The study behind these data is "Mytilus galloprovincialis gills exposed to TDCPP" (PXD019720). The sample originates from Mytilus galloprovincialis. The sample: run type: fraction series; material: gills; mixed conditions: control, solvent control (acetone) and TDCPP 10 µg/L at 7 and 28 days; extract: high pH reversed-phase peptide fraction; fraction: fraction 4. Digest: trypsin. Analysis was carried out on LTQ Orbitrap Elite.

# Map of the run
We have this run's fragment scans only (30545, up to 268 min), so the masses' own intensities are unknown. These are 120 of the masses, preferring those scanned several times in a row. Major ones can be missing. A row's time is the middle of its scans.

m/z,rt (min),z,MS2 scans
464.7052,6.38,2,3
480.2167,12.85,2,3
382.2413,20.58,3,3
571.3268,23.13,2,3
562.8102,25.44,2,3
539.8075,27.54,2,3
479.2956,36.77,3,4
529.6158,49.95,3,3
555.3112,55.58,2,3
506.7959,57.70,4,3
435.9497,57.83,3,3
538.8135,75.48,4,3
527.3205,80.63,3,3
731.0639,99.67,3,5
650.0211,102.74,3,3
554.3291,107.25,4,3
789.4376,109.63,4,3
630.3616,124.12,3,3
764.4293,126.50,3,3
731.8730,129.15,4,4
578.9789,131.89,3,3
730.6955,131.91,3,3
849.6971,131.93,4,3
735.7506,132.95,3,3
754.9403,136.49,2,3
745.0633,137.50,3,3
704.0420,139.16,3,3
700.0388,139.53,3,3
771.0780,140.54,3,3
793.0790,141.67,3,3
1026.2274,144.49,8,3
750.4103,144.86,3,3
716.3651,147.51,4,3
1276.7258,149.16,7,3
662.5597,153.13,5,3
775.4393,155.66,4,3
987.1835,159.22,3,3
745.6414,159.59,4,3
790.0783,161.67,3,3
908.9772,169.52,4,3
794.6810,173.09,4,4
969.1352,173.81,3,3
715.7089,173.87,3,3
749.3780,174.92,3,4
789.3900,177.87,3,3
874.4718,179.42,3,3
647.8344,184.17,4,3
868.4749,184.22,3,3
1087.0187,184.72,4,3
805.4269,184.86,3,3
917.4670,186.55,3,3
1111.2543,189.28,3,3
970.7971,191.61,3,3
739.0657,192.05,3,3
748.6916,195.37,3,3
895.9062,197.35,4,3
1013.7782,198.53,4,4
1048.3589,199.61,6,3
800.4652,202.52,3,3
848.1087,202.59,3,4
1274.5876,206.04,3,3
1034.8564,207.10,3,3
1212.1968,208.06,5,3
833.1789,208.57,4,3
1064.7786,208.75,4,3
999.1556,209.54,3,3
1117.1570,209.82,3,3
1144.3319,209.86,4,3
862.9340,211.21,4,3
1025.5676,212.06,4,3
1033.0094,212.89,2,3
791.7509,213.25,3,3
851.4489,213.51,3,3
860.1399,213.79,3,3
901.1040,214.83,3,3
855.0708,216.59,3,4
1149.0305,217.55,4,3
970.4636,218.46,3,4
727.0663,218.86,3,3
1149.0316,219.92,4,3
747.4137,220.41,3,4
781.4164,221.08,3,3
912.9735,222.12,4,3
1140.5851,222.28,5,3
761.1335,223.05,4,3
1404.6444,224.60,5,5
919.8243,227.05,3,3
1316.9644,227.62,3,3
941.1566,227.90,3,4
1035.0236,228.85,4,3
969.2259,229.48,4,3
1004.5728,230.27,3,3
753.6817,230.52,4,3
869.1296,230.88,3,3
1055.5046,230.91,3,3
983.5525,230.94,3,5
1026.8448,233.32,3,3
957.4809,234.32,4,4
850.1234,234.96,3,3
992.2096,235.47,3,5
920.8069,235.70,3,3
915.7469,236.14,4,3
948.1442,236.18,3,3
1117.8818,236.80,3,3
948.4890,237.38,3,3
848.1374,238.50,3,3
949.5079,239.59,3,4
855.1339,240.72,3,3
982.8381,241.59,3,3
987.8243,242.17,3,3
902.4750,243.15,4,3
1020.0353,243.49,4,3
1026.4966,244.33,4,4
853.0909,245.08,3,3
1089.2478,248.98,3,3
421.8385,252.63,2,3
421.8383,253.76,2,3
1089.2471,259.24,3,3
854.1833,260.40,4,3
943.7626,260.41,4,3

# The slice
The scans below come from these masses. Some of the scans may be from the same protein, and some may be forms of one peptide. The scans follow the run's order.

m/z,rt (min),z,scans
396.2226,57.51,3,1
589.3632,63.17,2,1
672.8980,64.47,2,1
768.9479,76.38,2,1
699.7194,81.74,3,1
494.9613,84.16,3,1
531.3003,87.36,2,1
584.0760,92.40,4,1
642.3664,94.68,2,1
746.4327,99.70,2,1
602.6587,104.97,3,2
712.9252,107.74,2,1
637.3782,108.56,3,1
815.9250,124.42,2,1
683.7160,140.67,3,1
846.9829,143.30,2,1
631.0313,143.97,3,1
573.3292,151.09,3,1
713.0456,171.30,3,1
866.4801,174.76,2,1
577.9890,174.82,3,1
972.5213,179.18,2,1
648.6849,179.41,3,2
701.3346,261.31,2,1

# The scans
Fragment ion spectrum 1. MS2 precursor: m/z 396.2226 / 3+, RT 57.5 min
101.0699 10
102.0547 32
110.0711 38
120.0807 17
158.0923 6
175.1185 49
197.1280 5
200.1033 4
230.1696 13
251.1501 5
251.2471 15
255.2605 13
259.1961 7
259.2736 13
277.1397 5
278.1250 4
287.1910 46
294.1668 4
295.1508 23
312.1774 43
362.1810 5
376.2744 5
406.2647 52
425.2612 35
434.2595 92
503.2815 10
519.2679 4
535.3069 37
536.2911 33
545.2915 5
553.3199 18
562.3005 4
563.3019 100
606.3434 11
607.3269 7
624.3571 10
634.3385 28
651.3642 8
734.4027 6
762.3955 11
Peptide call: [TMT6plex]-GFEAQIHR
Confidence in the match: 99%
Source protein: Dynein heavy chain, axonemal (MGAL_10B085544, A0A8B6FT09)
Identified fragments: 101.0699 imm Q, 102.0547 imm E, 110.0711 imm H, 120.0807 imm F, 158.0923 y1-17, 175.1185 y1, 200.1033 internal AQ, 230.1696 whole tag, 251.1501 internal IH, 259.1961 a1, 287.1910 b1, 294.1668 y2-18, 295.1508 y2-17, 312.1774 y2, 406.2647 a2, 425.2612 y3, 434.2595 b2, 535.3069 a3, 536.2911 y4-17, 545.2915 b3-18, 553.3199 y4, 563.3019 b3, 606.3434 a4, 607.3269 y5-17, 624.3571 y5, 634.3385 b4, 734.4027 a5, 762.3955 b5

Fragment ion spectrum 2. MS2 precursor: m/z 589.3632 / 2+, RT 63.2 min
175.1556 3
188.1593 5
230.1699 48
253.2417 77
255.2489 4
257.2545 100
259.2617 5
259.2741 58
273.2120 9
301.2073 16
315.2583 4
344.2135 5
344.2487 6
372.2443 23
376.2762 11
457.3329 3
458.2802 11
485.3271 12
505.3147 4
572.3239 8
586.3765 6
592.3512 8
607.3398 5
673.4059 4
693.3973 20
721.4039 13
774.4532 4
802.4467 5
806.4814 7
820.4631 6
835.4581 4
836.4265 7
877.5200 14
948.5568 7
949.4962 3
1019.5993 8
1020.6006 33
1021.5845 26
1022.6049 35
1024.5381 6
Peptide call: [TMT6plex]-AAITSEK[TMT6plex]
Confidence in the match: 99%
Source protein: EF-hand domain-containing protein (MGAL_10B052765, A0A8B6EQ50)
Identified fragments: 230.1699 whole tag, 273.2120 a1, 301.2073 b1, 344.2487 a2, 372.2443 b2, 376.2762 y1, 457.3329 a3, 485.3271 b3, 505.3147 y2, 586.3765 b4, 592.3512 y3, 673.4059 b5, 693.3973 y4, 774.4532 a6, 802.4467 b6, 806.4814 y5, 877.5200 y6

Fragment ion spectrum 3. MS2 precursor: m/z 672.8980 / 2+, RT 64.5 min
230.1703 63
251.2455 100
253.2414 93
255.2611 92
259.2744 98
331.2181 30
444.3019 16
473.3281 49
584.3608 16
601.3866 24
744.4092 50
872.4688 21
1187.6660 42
Peptide call: [TMT6plex]-TINADQPK[TMT6plex]
Confidence in the match: 99%
Source protein: Adenylate kinase (MGAL_10B092028, A0A8B6H7L7)
Identified fragments: 230.1703 whole tag, 331.2181 b1, 444.3019 b2, 473.3281 y2, 584.3608 y3-17, 601.3866 y3, 744.4092 b5, 872.4688 b6

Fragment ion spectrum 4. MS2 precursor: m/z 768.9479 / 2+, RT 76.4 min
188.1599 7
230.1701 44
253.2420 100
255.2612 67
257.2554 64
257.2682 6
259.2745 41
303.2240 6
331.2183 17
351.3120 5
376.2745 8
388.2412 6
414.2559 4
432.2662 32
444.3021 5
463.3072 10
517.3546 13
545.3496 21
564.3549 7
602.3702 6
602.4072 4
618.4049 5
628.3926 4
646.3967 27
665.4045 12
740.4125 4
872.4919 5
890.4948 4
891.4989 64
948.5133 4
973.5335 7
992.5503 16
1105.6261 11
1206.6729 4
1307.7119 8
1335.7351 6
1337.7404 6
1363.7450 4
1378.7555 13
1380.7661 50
Peptide call: [TMT6plex]-TTITPETTSK[TMT6plex]
Confidence in the match: 99%
Source protein: EF-hand domain-containing protein (MGAL_10B052765, A0A8B6EQ50)
Identified fragments: 230.1701 whole tag, 303.2240 a1, 331.2183 b1, 376.2745 y1, 414.2559 b2-18, 432.2662 b2, 463.3072 y2, 517.3546 a3, 545.3496 b3, 564.3549 y3, 618.4049 a4, 628.3926 b4-18, 646.3967 b4, 665.4045 y4, 872.4919 b6, 891.4989 y6, 973.5335 b7, 992.5503 y7, 1105.6261 y8, 1206.6729 y9

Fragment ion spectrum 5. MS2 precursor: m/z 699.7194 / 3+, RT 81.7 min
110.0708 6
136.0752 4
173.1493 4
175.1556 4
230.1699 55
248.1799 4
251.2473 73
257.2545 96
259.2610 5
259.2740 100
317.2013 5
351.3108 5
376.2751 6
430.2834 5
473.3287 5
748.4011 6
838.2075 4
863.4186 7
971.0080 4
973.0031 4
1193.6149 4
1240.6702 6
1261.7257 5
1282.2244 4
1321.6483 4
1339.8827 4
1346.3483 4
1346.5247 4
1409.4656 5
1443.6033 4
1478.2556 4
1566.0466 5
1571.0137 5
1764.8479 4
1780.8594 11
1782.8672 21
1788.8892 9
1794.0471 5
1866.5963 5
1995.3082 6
Peptide call: [TMT6plex]-SLTQSMK[TMT6plex]DENEK[TMT6plex]
Confidence in the match: 90%
Source protein: Uncharacterized protein (MGAL_10B048308, A0A8B6EZ72)
Identified fragments: 230.1699 whole tag, 317.2013 b1, 376.2751 y1, 430.2834 b2, 748.4011 y4, 863.4186 y5

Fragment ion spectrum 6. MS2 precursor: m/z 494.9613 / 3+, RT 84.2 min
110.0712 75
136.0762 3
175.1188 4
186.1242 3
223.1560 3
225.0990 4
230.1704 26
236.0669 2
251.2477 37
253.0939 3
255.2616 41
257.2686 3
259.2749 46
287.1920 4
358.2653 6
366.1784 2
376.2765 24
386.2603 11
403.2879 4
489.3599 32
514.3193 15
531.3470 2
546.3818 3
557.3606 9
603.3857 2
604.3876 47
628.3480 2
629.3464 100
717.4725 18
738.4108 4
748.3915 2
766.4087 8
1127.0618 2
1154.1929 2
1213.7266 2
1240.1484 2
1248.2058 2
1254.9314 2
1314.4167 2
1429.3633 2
Peptide call: [TMT6plex]-GVQDHIDLK[TMT6plex]
Confidence in the match: 99%
Source protein: Peptidase S8/S53 domain-containing protein (MGAL_10B077605, A0A8B6FRJ1)
Identified fragments: 110.0712 imm H, 225.0990 internal DH-28, 230.1704 whole tag, 253.0939 internal DH, 287.1920 b1, 358.2653 a2, 366.1784 internal DHI, 376.2765 y1, 386.2603 b2, 489.3599 y2, 514.3193 b3, 604.3876 y3, 629.3464 b4, 717.4725 y4, 738.4108 a5, 748.3915 b5-18, 766.4087 b5

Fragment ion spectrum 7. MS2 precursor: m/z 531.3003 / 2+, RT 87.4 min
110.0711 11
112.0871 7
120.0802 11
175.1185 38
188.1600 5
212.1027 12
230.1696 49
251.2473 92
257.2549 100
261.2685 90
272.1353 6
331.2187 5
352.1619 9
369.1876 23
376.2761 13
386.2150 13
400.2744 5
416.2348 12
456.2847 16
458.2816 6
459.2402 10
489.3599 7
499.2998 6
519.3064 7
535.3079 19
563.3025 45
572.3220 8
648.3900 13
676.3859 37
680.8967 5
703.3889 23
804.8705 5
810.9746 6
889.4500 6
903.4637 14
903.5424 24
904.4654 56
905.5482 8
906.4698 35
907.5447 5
Peptide call: [TMT6plex]-EGFLPNR
Confidence in the match: 75%
Alternatives: anything else (confidence 25%)
Source protein: Adenylate kinase (MGAL_10B092028, A0A8B6H7L7), if the peptide is right
Identified fragments: 112.0871 imm R-17, 120.0802 imm F, 175.1185 y1, 230.1696 whole tag, 272.1353 y2-17, 331.2187 a1, 369.1876 y3-17, 386.2150 y3, 416.2348 b2, 499.2998 y4, 535.3079 a3, 563.3025 b3, 648.3900 a4, 676.3859 b4, 703.3889 y6

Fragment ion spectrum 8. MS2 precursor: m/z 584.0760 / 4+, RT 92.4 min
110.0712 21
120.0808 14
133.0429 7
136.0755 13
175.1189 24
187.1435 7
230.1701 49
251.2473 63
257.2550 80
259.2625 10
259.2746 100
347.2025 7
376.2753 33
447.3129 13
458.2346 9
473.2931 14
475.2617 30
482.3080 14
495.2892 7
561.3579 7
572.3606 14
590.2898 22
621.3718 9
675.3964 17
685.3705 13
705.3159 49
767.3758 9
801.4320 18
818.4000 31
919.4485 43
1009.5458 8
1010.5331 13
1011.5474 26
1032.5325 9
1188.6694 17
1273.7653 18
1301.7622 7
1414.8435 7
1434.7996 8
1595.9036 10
Peptide call: [TMT6plex]-K[TMT6plex]DRTDNILTLDDQATR
Confidence in the match: 99%
Source protein: B box-type domain-containing protein (MGAL_10B085314, A0A8B6GPE8)
Identified fragments: 175.1189 y1, 230.1701 whole tag, 347.2025 y3, 458.2346 y4-17, 475.2617 y4, 590.2898 y5, 705.3159 y6, 818.4000 y7, 919.4485 y8, 1032.5325 y9, 1188.6694 b6, 1273.7653 a7, 1301.7622 b7, 1414.8435 b8

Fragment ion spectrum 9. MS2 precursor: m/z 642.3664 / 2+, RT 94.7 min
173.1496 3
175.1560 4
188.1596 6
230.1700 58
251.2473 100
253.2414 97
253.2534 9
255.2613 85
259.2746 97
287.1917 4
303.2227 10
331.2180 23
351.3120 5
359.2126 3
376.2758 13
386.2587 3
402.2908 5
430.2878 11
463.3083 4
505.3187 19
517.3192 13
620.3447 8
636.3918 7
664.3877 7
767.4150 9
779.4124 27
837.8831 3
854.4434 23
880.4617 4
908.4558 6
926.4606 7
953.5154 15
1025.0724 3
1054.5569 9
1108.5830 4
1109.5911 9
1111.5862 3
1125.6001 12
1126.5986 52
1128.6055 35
Peptide call: [TMT6plex]-TVSFDEK[TMT6plex]
Confidence in the match: 99%
Source protein: Dynein heavy chain, axonemal (MGAL_10B085544, A0A8B6FT09)
Identified fragments: 230.1700 whole tag, 303.2227 a1, 331.2180 b1, 376.2758 y1, 402.2908 a2, 430.2878 b2, 505.3187 y2, 517.3192 b3, 620.3447 y3, 636.3918 a4, 664.3877 b4, 767.4150 y4, 779.4124 b5, 854.4434 y5, 880.4617 a6, 908.4558 b6, 953.5154 y6

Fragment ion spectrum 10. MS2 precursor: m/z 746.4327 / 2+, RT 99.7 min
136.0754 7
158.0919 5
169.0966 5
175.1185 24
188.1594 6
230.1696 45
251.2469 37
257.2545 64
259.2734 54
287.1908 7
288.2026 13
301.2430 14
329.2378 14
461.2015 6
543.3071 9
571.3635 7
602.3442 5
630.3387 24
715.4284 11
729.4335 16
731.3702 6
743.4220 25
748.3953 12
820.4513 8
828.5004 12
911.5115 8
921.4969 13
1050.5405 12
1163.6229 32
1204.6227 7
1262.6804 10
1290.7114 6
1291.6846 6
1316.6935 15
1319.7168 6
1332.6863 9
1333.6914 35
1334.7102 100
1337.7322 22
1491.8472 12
Peptide call: [TMT6plex]-VLETGVSTTVTR
Confidence in the match: 99%
Source protein: Uncharacterized protein (MGAL_10B067178, A0A8B6BNE8)
Identified fragments: 158.0919 y1-17, 175.1185 y1, 230.1696 whole tag, 301.2430 a1, 329.2378 b1, 571.3635 b3, 729.4335 b5, 820.4513 y8, 828.5004 b6, 921.4969 y9, 1050.5405 y10, 1163.6229 y11, 1491.8472 parent
Apparently also in the isolation window: [TMT6plex]-GAGQSLPAYELR, charge 2, m/z 745.91; its peaks: 288.2026 y2, 543.3071 b4, 630.3387 b5, 743.4220 b6, 748.3953 y6, 911.5115 b8, 1204.6227 y11, 1316.6935 b11

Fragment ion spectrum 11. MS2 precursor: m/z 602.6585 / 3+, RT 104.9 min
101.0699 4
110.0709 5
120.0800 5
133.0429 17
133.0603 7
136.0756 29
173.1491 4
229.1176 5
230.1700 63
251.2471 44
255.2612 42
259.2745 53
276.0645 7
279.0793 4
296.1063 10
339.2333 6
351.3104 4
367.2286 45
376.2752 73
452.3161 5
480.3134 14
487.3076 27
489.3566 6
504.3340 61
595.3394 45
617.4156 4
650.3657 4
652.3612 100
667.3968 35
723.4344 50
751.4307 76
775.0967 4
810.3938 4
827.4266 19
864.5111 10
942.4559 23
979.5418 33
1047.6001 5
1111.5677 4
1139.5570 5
Peptide call: [TMT6plex]-HIDGVLDC[Carbamidomethyl]YQK[TMT6plex]
Confidence in the match: 99%
Source protein: Adenylate kinase (MGAL_10B092028, A0A8B6H7L7)
Identified fragments: 101.0699 imm Q, 110.0709 imm H, 133.0429 imm C(cam), 136.0756 imm Y, 229.1176 internal ID, 230.1700 whole tag, 276.0645 internal DC[Carbamidomethyl], 339.2333 a1, 367.2286 b1, 376.2752 y1, 452.3161 a2, 480.3134 b2, 487.3076 y2-17, 504.3340 y2, 595.3394 b3, 650.3657 y3-17, 652.3612 b4, 667.3968 y3, 723.4344 a5, 751.4307 b5, 810.3938 y4-17, 827.4266 y4, 864.5111 b6, 942.4559 y5, 979.5418 b7

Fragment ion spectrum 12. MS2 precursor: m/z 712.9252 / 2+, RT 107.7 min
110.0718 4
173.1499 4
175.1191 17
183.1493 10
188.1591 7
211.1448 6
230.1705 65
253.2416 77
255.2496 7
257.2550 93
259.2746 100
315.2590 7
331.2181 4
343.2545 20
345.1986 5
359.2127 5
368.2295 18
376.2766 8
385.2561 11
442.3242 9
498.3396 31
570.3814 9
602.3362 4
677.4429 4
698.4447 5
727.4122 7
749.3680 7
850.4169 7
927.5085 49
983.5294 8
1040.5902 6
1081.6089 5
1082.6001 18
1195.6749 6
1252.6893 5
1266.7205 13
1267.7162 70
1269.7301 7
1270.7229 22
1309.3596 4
Peptide call: [TMT6plex]-LVQQGGDIPIR
Confidence in the match: 99%
Source protein: Sorbin and SH3 domain containing 1 (MGAL_10B011021, A0A8B6EZ96)
Identified fragments: 175.1191 y1, 230.1705 whole tag, 315.2590 a1, 343.2545 b1, 368.2295 y3-17, 385.2561 y3, 442.3242 b2, 498.3396 y4, 570.3814 b3, 698.4447 b4, 727.4122 y7, 927.5085 b7, 983.5294 y9, 1040.5902 b8, 1082.6001 y10

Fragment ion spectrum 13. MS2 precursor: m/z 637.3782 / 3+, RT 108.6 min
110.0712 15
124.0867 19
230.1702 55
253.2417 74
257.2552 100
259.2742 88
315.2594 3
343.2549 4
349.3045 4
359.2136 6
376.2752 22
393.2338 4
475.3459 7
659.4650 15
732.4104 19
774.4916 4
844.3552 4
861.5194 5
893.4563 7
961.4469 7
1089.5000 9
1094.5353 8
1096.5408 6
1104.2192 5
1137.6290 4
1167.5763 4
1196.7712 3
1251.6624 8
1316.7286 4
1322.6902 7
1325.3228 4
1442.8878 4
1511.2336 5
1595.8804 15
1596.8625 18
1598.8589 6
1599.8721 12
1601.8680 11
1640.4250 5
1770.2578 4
Peptide call: [TMT6plex]-EGK[TMT6plex]EFSDALVK[TMT6plex]
Confidence in the match: 90%
Source protein: acetate--CoA ligase (MGAL_10B092224A, A0A8B6DFH9)
Identified fragments: 230.1702 whole tag, 359.2136 b1, 376.2752 y1, 475.3459 y2, 659.4650 y4, 774.4916 y5, 861.5194 y6, 1137.6290 y8, 1251.6624 b7, 1322.6902 b8

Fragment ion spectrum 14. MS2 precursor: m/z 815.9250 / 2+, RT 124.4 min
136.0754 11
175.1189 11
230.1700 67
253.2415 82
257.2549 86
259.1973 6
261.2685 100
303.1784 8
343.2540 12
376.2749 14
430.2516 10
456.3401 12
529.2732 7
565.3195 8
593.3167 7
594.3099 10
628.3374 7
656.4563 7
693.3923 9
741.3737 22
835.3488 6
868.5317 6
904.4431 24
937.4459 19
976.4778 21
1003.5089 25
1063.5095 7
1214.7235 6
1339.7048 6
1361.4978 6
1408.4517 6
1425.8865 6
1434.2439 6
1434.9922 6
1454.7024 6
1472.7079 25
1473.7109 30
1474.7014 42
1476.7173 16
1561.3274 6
Peptide call: [TMT6plex]-GSGYFYVVPEQR
Confidence in the match: 99%
Source protein: Nuclear pore complex protein Nup210 (MGAL_10B008439, A0A8B6F7I0)
Identified fragments: 136.0754 imm Y, 175.1189 y1, 230.1700 whole tag, 259.1973 a1, 303.1784 y2, 529.2732 y4, 594.3099 b4, 628.3374 y5, 741.3737 b5, 904.4431 b6, 1003.5089 b7
Apparently also in the isolation window: [TMT6plex]-LIISPDGSDEK[TMT6plex], charge 2, m/z 816.47; its peaks: 376.2749 y1, 456.3401 b2, 656.4563 b4, 868.5317 b6, 976.4778 y7, 1063.5095 y8

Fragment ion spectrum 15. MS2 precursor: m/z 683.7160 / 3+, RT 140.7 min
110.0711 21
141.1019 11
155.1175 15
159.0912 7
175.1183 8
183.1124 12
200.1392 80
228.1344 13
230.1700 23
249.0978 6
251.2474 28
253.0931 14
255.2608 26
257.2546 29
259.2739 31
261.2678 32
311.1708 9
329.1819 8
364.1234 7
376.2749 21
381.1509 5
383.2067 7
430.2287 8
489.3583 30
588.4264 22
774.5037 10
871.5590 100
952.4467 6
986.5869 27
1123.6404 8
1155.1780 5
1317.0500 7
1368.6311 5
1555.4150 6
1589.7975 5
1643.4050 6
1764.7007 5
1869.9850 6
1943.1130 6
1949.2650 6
Peptide call: NITEGGLIQHDPWVLK[TMT6plex]
Confidence in the match: 99%
Source protein: Dynein heavy chain, axonemal (MGAL_10B085544, A0A8B6FT09)
Identified fragments: 110.0711 imm H, 159.0912 imm W, 200.1392 a2, 228.1344 b2, 230.1700 whole tag, 253.0931 internal HD, 311.1708 b3-18, 329.1819 b3, 376.2749 y1, 381.1509 internal QHD, 383.2067 internal PWV, 489.3583 y2, 588.4264 y3, 774.5037 y4, 871.5590 y5, 986.5869 y6, 1123.6404 y7

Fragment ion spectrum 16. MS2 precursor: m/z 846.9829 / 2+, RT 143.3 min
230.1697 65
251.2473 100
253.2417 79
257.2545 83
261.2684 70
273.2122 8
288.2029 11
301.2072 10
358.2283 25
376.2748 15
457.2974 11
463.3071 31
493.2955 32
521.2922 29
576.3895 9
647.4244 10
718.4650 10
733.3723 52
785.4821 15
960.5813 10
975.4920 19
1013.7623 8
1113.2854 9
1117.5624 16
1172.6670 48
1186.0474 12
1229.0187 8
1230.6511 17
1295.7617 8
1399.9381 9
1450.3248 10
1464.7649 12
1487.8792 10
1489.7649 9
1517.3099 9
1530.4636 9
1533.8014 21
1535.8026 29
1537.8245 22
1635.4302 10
Peptide call: [TMT6plex]-AGYPDIEAAISK[TMT6plex]
Confidence in the match: 99%
Source protein: Dynein heavy chain, axonemal (MGAL_10B085544, A0A8B6FT09)
Identified fragments: 230.1697 whole tag, 273.2122 a1, 301.2072 b1, 358.2283 b2, 376.2748 y1, 463.3071 y2, 493.2955 a3, 521.2922 b3, 576.3895 y3, 647.4244 y4, 718.4650 y5, 733.3723 b5, 960.5813 y7, 975.4920 b7, 1117.5624 b9, 1172.6670 y9, 1230.6511 b10

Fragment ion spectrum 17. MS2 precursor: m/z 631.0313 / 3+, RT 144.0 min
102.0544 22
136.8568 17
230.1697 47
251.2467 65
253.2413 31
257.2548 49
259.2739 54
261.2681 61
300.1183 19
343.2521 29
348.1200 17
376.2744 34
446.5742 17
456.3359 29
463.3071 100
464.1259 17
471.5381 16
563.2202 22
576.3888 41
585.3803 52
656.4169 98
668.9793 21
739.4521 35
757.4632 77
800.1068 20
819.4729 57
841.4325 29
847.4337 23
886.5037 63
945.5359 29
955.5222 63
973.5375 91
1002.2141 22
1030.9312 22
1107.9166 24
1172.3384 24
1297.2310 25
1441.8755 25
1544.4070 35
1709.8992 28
Peptide call: [TMT6plex]-LIEATESVNELSK[TMT6plex]
Confidence in the match: 99%
Source protein: Dynein heavy chain, axonemal (MGAL_10B085544, A0A8B6FT09)
Identified fragments: 102.0544 imm E, 230.1697 whole tag, 343.2521 b1, 376.2744 y1, 456.3359 b2, 463.3071 y2, 576.3888 y3, 585.3803 b3, 656.4169 b4, 739.4521 b5-18, 757.4632 b5, 819.4729 y5, 886.5037 b6, 945.5359 a7, 955.5222 b7-18, 973.5375 b7

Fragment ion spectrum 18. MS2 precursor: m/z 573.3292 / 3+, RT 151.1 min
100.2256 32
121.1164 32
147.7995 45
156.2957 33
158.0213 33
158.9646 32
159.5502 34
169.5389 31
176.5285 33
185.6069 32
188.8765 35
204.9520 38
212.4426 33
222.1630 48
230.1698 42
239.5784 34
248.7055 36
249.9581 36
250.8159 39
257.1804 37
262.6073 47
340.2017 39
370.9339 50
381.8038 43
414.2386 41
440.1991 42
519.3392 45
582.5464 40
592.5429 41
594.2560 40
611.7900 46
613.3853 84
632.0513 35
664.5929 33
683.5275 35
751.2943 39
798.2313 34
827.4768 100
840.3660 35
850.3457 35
Peptide call: unidentified

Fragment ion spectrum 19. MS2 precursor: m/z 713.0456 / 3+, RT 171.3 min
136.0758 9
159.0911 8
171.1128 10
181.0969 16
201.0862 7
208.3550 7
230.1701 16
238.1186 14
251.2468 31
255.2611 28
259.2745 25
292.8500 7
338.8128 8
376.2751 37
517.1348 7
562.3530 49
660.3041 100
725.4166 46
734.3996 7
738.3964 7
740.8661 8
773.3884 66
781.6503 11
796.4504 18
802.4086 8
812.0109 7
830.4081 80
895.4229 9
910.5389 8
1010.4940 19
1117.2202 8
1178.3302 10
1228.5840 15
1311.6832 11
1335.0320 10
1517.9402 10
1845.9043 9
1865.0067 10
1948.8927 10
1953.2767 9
Peptide call: [TMT6plex]-EADDIGPTAELAYWK[TMT6plex]
Confidence in the match: 99%
Source protein: Dynein heavy chain, axonemal (MGAL_10B085544, A0A8B6FT09)
Identified fragments: 136.0758 imm Y, 159.0911 imm W, 171.1128 internal IG, 201.0862 internal AE, 230.1701 whole tag, 376.2751 y1, 562.3530 y2, 660.3041 b4, 725.4166 y3, 773.3884 b5, 796.4504 y4, 802.4086 a6, 830.4081 b6, 1010.4940 b8-18, 1228.5840 b10

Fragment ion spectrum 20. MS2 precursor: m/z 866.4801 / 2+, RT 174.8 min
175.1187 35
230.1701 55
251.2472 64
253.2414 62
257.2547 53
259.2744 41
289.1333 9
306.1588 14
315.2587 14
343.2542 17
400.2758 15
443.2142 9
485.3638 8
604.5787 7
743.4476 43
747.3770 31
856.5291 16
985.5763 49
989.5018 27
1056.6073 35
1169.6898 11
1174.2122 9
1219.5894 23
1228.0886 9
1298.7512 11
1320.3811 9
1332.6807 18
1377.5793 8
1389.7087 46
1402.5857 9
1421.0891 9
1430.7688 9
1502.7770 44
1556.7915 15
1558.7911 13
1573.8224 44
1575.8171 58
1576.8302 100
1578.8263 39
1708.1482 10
Peptide call: [TMT6plex]-LGLTEIEAIQEMR
Confidence in the match: 99%
Source protein: Creatine kinase (MGAL_10B074657, A0A8B6CKS3)
Identified fragments: 175.1187 y1, 230.1701 whole tag, 289.1333 y2-17, 306.1588 y2, 315.2587 a1, 343.2542 b1, 400.2758 b2, 443.2142 internal EIEA, 485.3638 a3, 743.4476 b5, 747.3770 y6, 856.5291 b6, 985.5763 b7, 989.5018 y8, 1056.6073 b8, 1169.6898 b9, 1219.5894 y10, 1332.6807 y11, 1389.7087 y12

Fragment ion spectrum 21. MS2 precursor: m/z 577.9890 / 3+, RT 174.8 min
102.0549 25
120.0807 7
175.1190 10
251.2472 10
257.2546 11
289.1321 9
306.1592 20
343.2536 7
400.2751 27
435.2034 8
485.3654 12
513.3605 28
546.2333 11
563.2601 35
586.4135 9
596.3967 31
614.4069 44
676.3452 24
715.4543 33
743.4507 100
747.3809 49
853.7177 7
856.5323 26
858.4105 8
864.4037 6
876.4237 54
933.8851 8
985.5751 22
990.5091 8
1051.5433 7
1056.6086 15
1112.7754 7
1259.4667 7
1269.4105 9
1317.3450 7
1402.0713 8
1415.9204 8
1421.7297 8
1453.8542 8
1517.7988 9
Same neutral mass as scan 20, at another charge and at about the same time. Recurring here: scan 20's b2, b5, b6, b7, b8, y1, y2 and y6.
Peptide call: [TMT6plex]-LGLTEIEAIQEMR
Confidence in the match: 99%
Source protein: Creatine kinase (MGAL_10B074657, A0A8B6CKS3)
Identified fragments: 102.0549 imm E, 175.1190 y1, 289.1321 y2-17, 306.1592 y2, 343.2536 b1, 400.2751 b2, 435.2034 y3, 485.3654 a3, 513.3605 b3, 546.2333 y4-17, 563.2601 y4, 586.4135 a4, 596.3967 b4-18, 614.4069 b4, 676.3452 y5, 715.4543 a5, 743.4507 b5, 747.3809 y6, 856.5323 b6, 858.4105 y7-18, 876.4237 y7, 985.5751 b7, 1056.6086 b8

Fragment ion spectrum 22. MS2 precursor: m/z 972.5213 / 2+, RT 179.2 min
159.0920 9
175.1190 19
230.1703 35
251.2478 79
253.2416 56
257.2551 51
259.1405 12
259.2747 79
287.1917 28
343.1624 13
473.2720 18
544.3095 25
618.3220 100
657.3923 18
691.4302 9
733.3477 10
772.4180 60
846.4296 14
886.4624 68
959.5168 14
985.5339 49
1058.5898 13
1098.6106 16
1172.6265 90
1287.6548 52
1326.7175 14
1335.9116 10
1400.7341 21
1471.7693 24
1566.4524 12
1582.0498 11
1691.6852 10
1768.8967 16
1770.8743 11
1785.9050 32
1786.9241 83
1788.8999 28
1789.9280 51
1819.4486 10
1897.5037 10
Peptide call: [TMT6plex]-GWALDNVILDNEVTR
Confidence in the match: 99%
Source protein: Dynein heavy chain, axonemal (MGAL_10B085544, A0A8B6FT09)
Identified fragments: 159.0920 imm W, 175.1190 y1, 230.1703 whole tag, 259.1405 y2-17, 287.1917 b1, 343.1624 internal LDN, 473.2720 b2, 544.3095 b3, 618.3220 y5, 657.3923 b4, 733.3477 y6, 772.4180 b5, 846.4296 y7, 886.4624 b6, 959.5168 y8, 985.5339 b7, 1058.5898 y9, 1098.6106 b8, 1172.6265 y10, 1287.6548 y11, 1326.7175 b10, 1400.7341 y12, 1471.7693 y13

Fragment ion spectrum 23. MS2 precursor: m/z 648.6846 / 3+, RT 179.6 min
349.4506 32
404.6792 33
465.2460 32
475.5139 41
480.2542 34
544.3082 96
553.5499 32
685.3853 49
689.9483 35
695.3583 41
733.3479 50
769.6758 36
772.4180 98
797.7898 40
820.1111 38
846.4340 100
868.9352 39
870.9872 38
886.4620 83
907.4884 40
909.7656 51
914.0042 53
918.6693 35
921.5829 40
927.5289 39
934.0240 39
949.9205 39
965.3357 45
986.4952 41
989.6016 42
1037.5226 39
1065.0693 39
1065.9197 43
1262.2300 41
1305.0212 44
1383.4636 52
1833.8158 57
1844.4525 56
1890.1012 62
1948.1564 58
The same neutral mass as scan 22, at another charge and at about the same time. The peaks in common include scan 22's b3, b5, b6, y6 and y7.
Peptide call: [TMT6plex]-GWALDNVILDNEVTR
Confidence in the match: 90%
Source protein: Dynein heavy chain, axonemal (MGAL_10B085544, A0A8B6FT09)
Identified fragments: 544.3082 b3, 733.3479 y6, 772.4180 b5, 846.4340 y7, 886.4620 b6

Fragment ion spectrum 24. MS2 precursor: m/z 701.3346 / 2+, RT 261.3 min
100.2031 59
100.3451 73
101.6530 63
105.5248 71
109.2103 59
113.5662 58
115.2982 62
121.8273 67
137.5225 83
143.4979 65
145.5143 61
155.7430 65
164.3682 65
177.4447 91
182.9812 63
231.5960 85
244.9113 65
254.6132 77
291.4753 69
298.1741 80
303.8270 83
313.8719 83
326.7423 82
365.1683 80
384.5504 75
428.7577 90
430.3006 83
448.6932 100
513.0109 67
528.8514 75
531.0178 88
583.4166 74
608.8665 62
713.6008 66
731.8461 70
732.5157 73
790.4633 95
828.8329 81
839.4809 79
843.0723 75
Peptide call: unidentified

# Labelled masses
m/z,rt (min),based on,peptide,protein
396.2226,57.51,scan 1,[TMT6plex]-GFEAQIHR,"Dynein heavy chain, axonemal (A0A8B6FT09)"
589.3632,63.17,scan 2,[TMT6plex]-AAITSEK[TMT6plex],EF-hand domain-containing protein (A0A8B6EQ50)
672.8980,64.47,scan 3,[TMT6plex]-TINADQPK[TMT6plex],Adenylate kinase (A0A8B6H7L7)
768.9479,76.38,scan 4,[TMT6plex]-TTITPETTSK[TMT6plex],EF-hand domain-containing protein (A0A8B6EQ50)
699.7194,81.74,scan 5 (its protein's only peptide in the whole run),[TMT6plex]-SLTQSMK[TMT6plex]DENEK[TMT6plex],Uncharacterized protein (A0A8B6EZ72) (rests on one peptide)
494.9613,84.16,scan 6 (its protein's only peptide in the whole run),[TMT6plex]-GVQDHIDLK[TMT6plex],Peptidase S8/S53 domain-containing protein (A0A8B6FRJ1) (rests on one peptide)
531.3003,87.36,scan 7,[TMT6plex]-EGFLPNR (uncertain),"Adenylate kinase (A0A8B6H7L7), if the peptide is right"
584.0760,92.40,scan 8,[TMT6plex]-K[TMT6plex]DRTDNILTLDDQATR,B box-type domain-containing protein (A0A8B6GPE8)
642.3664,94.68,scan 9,[TMT6plex]-TVSFDEK[TMT6plex],"Dynein heavy chain, axonemal (A0A8B6FT09)"
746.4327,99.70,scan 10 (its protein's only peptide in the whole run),[TMT6plex]-VLETGVSTTVTR,Uncharacterized protein (A0A8B6BNE8) (rests on one peptide)
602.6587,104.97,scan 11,[TMT6plex]-HIDGVLDC[Carbamidomethyl]YQK[TMT6plex],Adenylate kinase (A0A8B6H7L7)
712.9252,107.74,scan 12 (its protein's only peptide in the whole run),[TMT6plex]-LVQQGGDIPIR,Sorbin and SH3 domain containing 1 (A0A8B6EZ96) (rests on one peptide)
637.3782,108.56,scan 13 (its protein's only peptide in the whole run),[TMT6plex]-EGK[TMT6plex]EFSDALVK[TMT6plex],acetate--CoA ligase (A0A8B6DFH9) (rests on one peptide)
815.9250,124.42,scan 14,[TMT6plex]-GSGYFYVVPEQR,Nuclear pore complex protein Nup210 (A0A8B6F7I0)
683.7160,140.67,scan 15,NITEGGLIQHDPWVLK[TMT6plex],"Dynein heavy chain, axonemal (A0A8B6FT09)"
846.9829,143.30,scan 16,[TMT6plex]-AGYPDIEAAISK[TMT6plex],"Dynein heavy chain, axonemal (A0A8B6FT09)"
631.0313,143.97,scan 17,[TMT6plex]-LIEATESVNELSK[TMT6plex],"Dynein heavy chain, axonemal (A0A8B6FT09)"
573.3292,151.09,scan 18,unknown,-
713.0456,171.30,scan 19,[TMT6plex]-EADDIGPTAELAYWK[TMT6plex],"Dynein heavy chain, axonemal (A0A8B6FT09)"
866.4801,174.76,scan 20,[TMT6plex]-LGLTEIEAIQEMR,Creatine kinase (A0A8B6CKS3)
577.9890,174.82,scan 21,[TMT6plex]-LGLTEIEAIQEMR,Creatine kinase (A0A8B6CKS3)
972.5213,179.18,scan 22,[TMT6plex]-GWALDNVILDNEVTR,"Dynein heavy chain, axonemal (A0A8B6FT09)"
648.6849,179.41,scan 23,[TMT6plex]-GWALDNVILDNEVTR,"Dynein heavy chain, axonemal (A0A8B6FT09)"
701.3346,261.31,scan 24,unknown,-

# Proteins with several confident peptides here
- Scans 1, 9, 15, 16, 17, 19, 22 and 23: 7 peptides of Dynein heavy chain, axonemal (MGAL_10B085544, A0A8B6FT09). These scans cover residues 337-351, 1764-1770, 2230-2257, 3219-3231, 3518-3525 and 4514-4528 of its 4635 residues.
- Scans 2 and 4: 2 peptides of EF-hand domain-containing protein (MGAL_10B052765, A0A8B6EQ50). These scans cover residues 24-33 and 80-86 of its 359 residues.
- Scans 3 and 11: 2 peptides of Adenylate kinase (MGAL_10B092028, A0A8B6H7L7). These scans cover residues 225-235 and 239-246 of its 479 residues. Scan 7 may belong here too.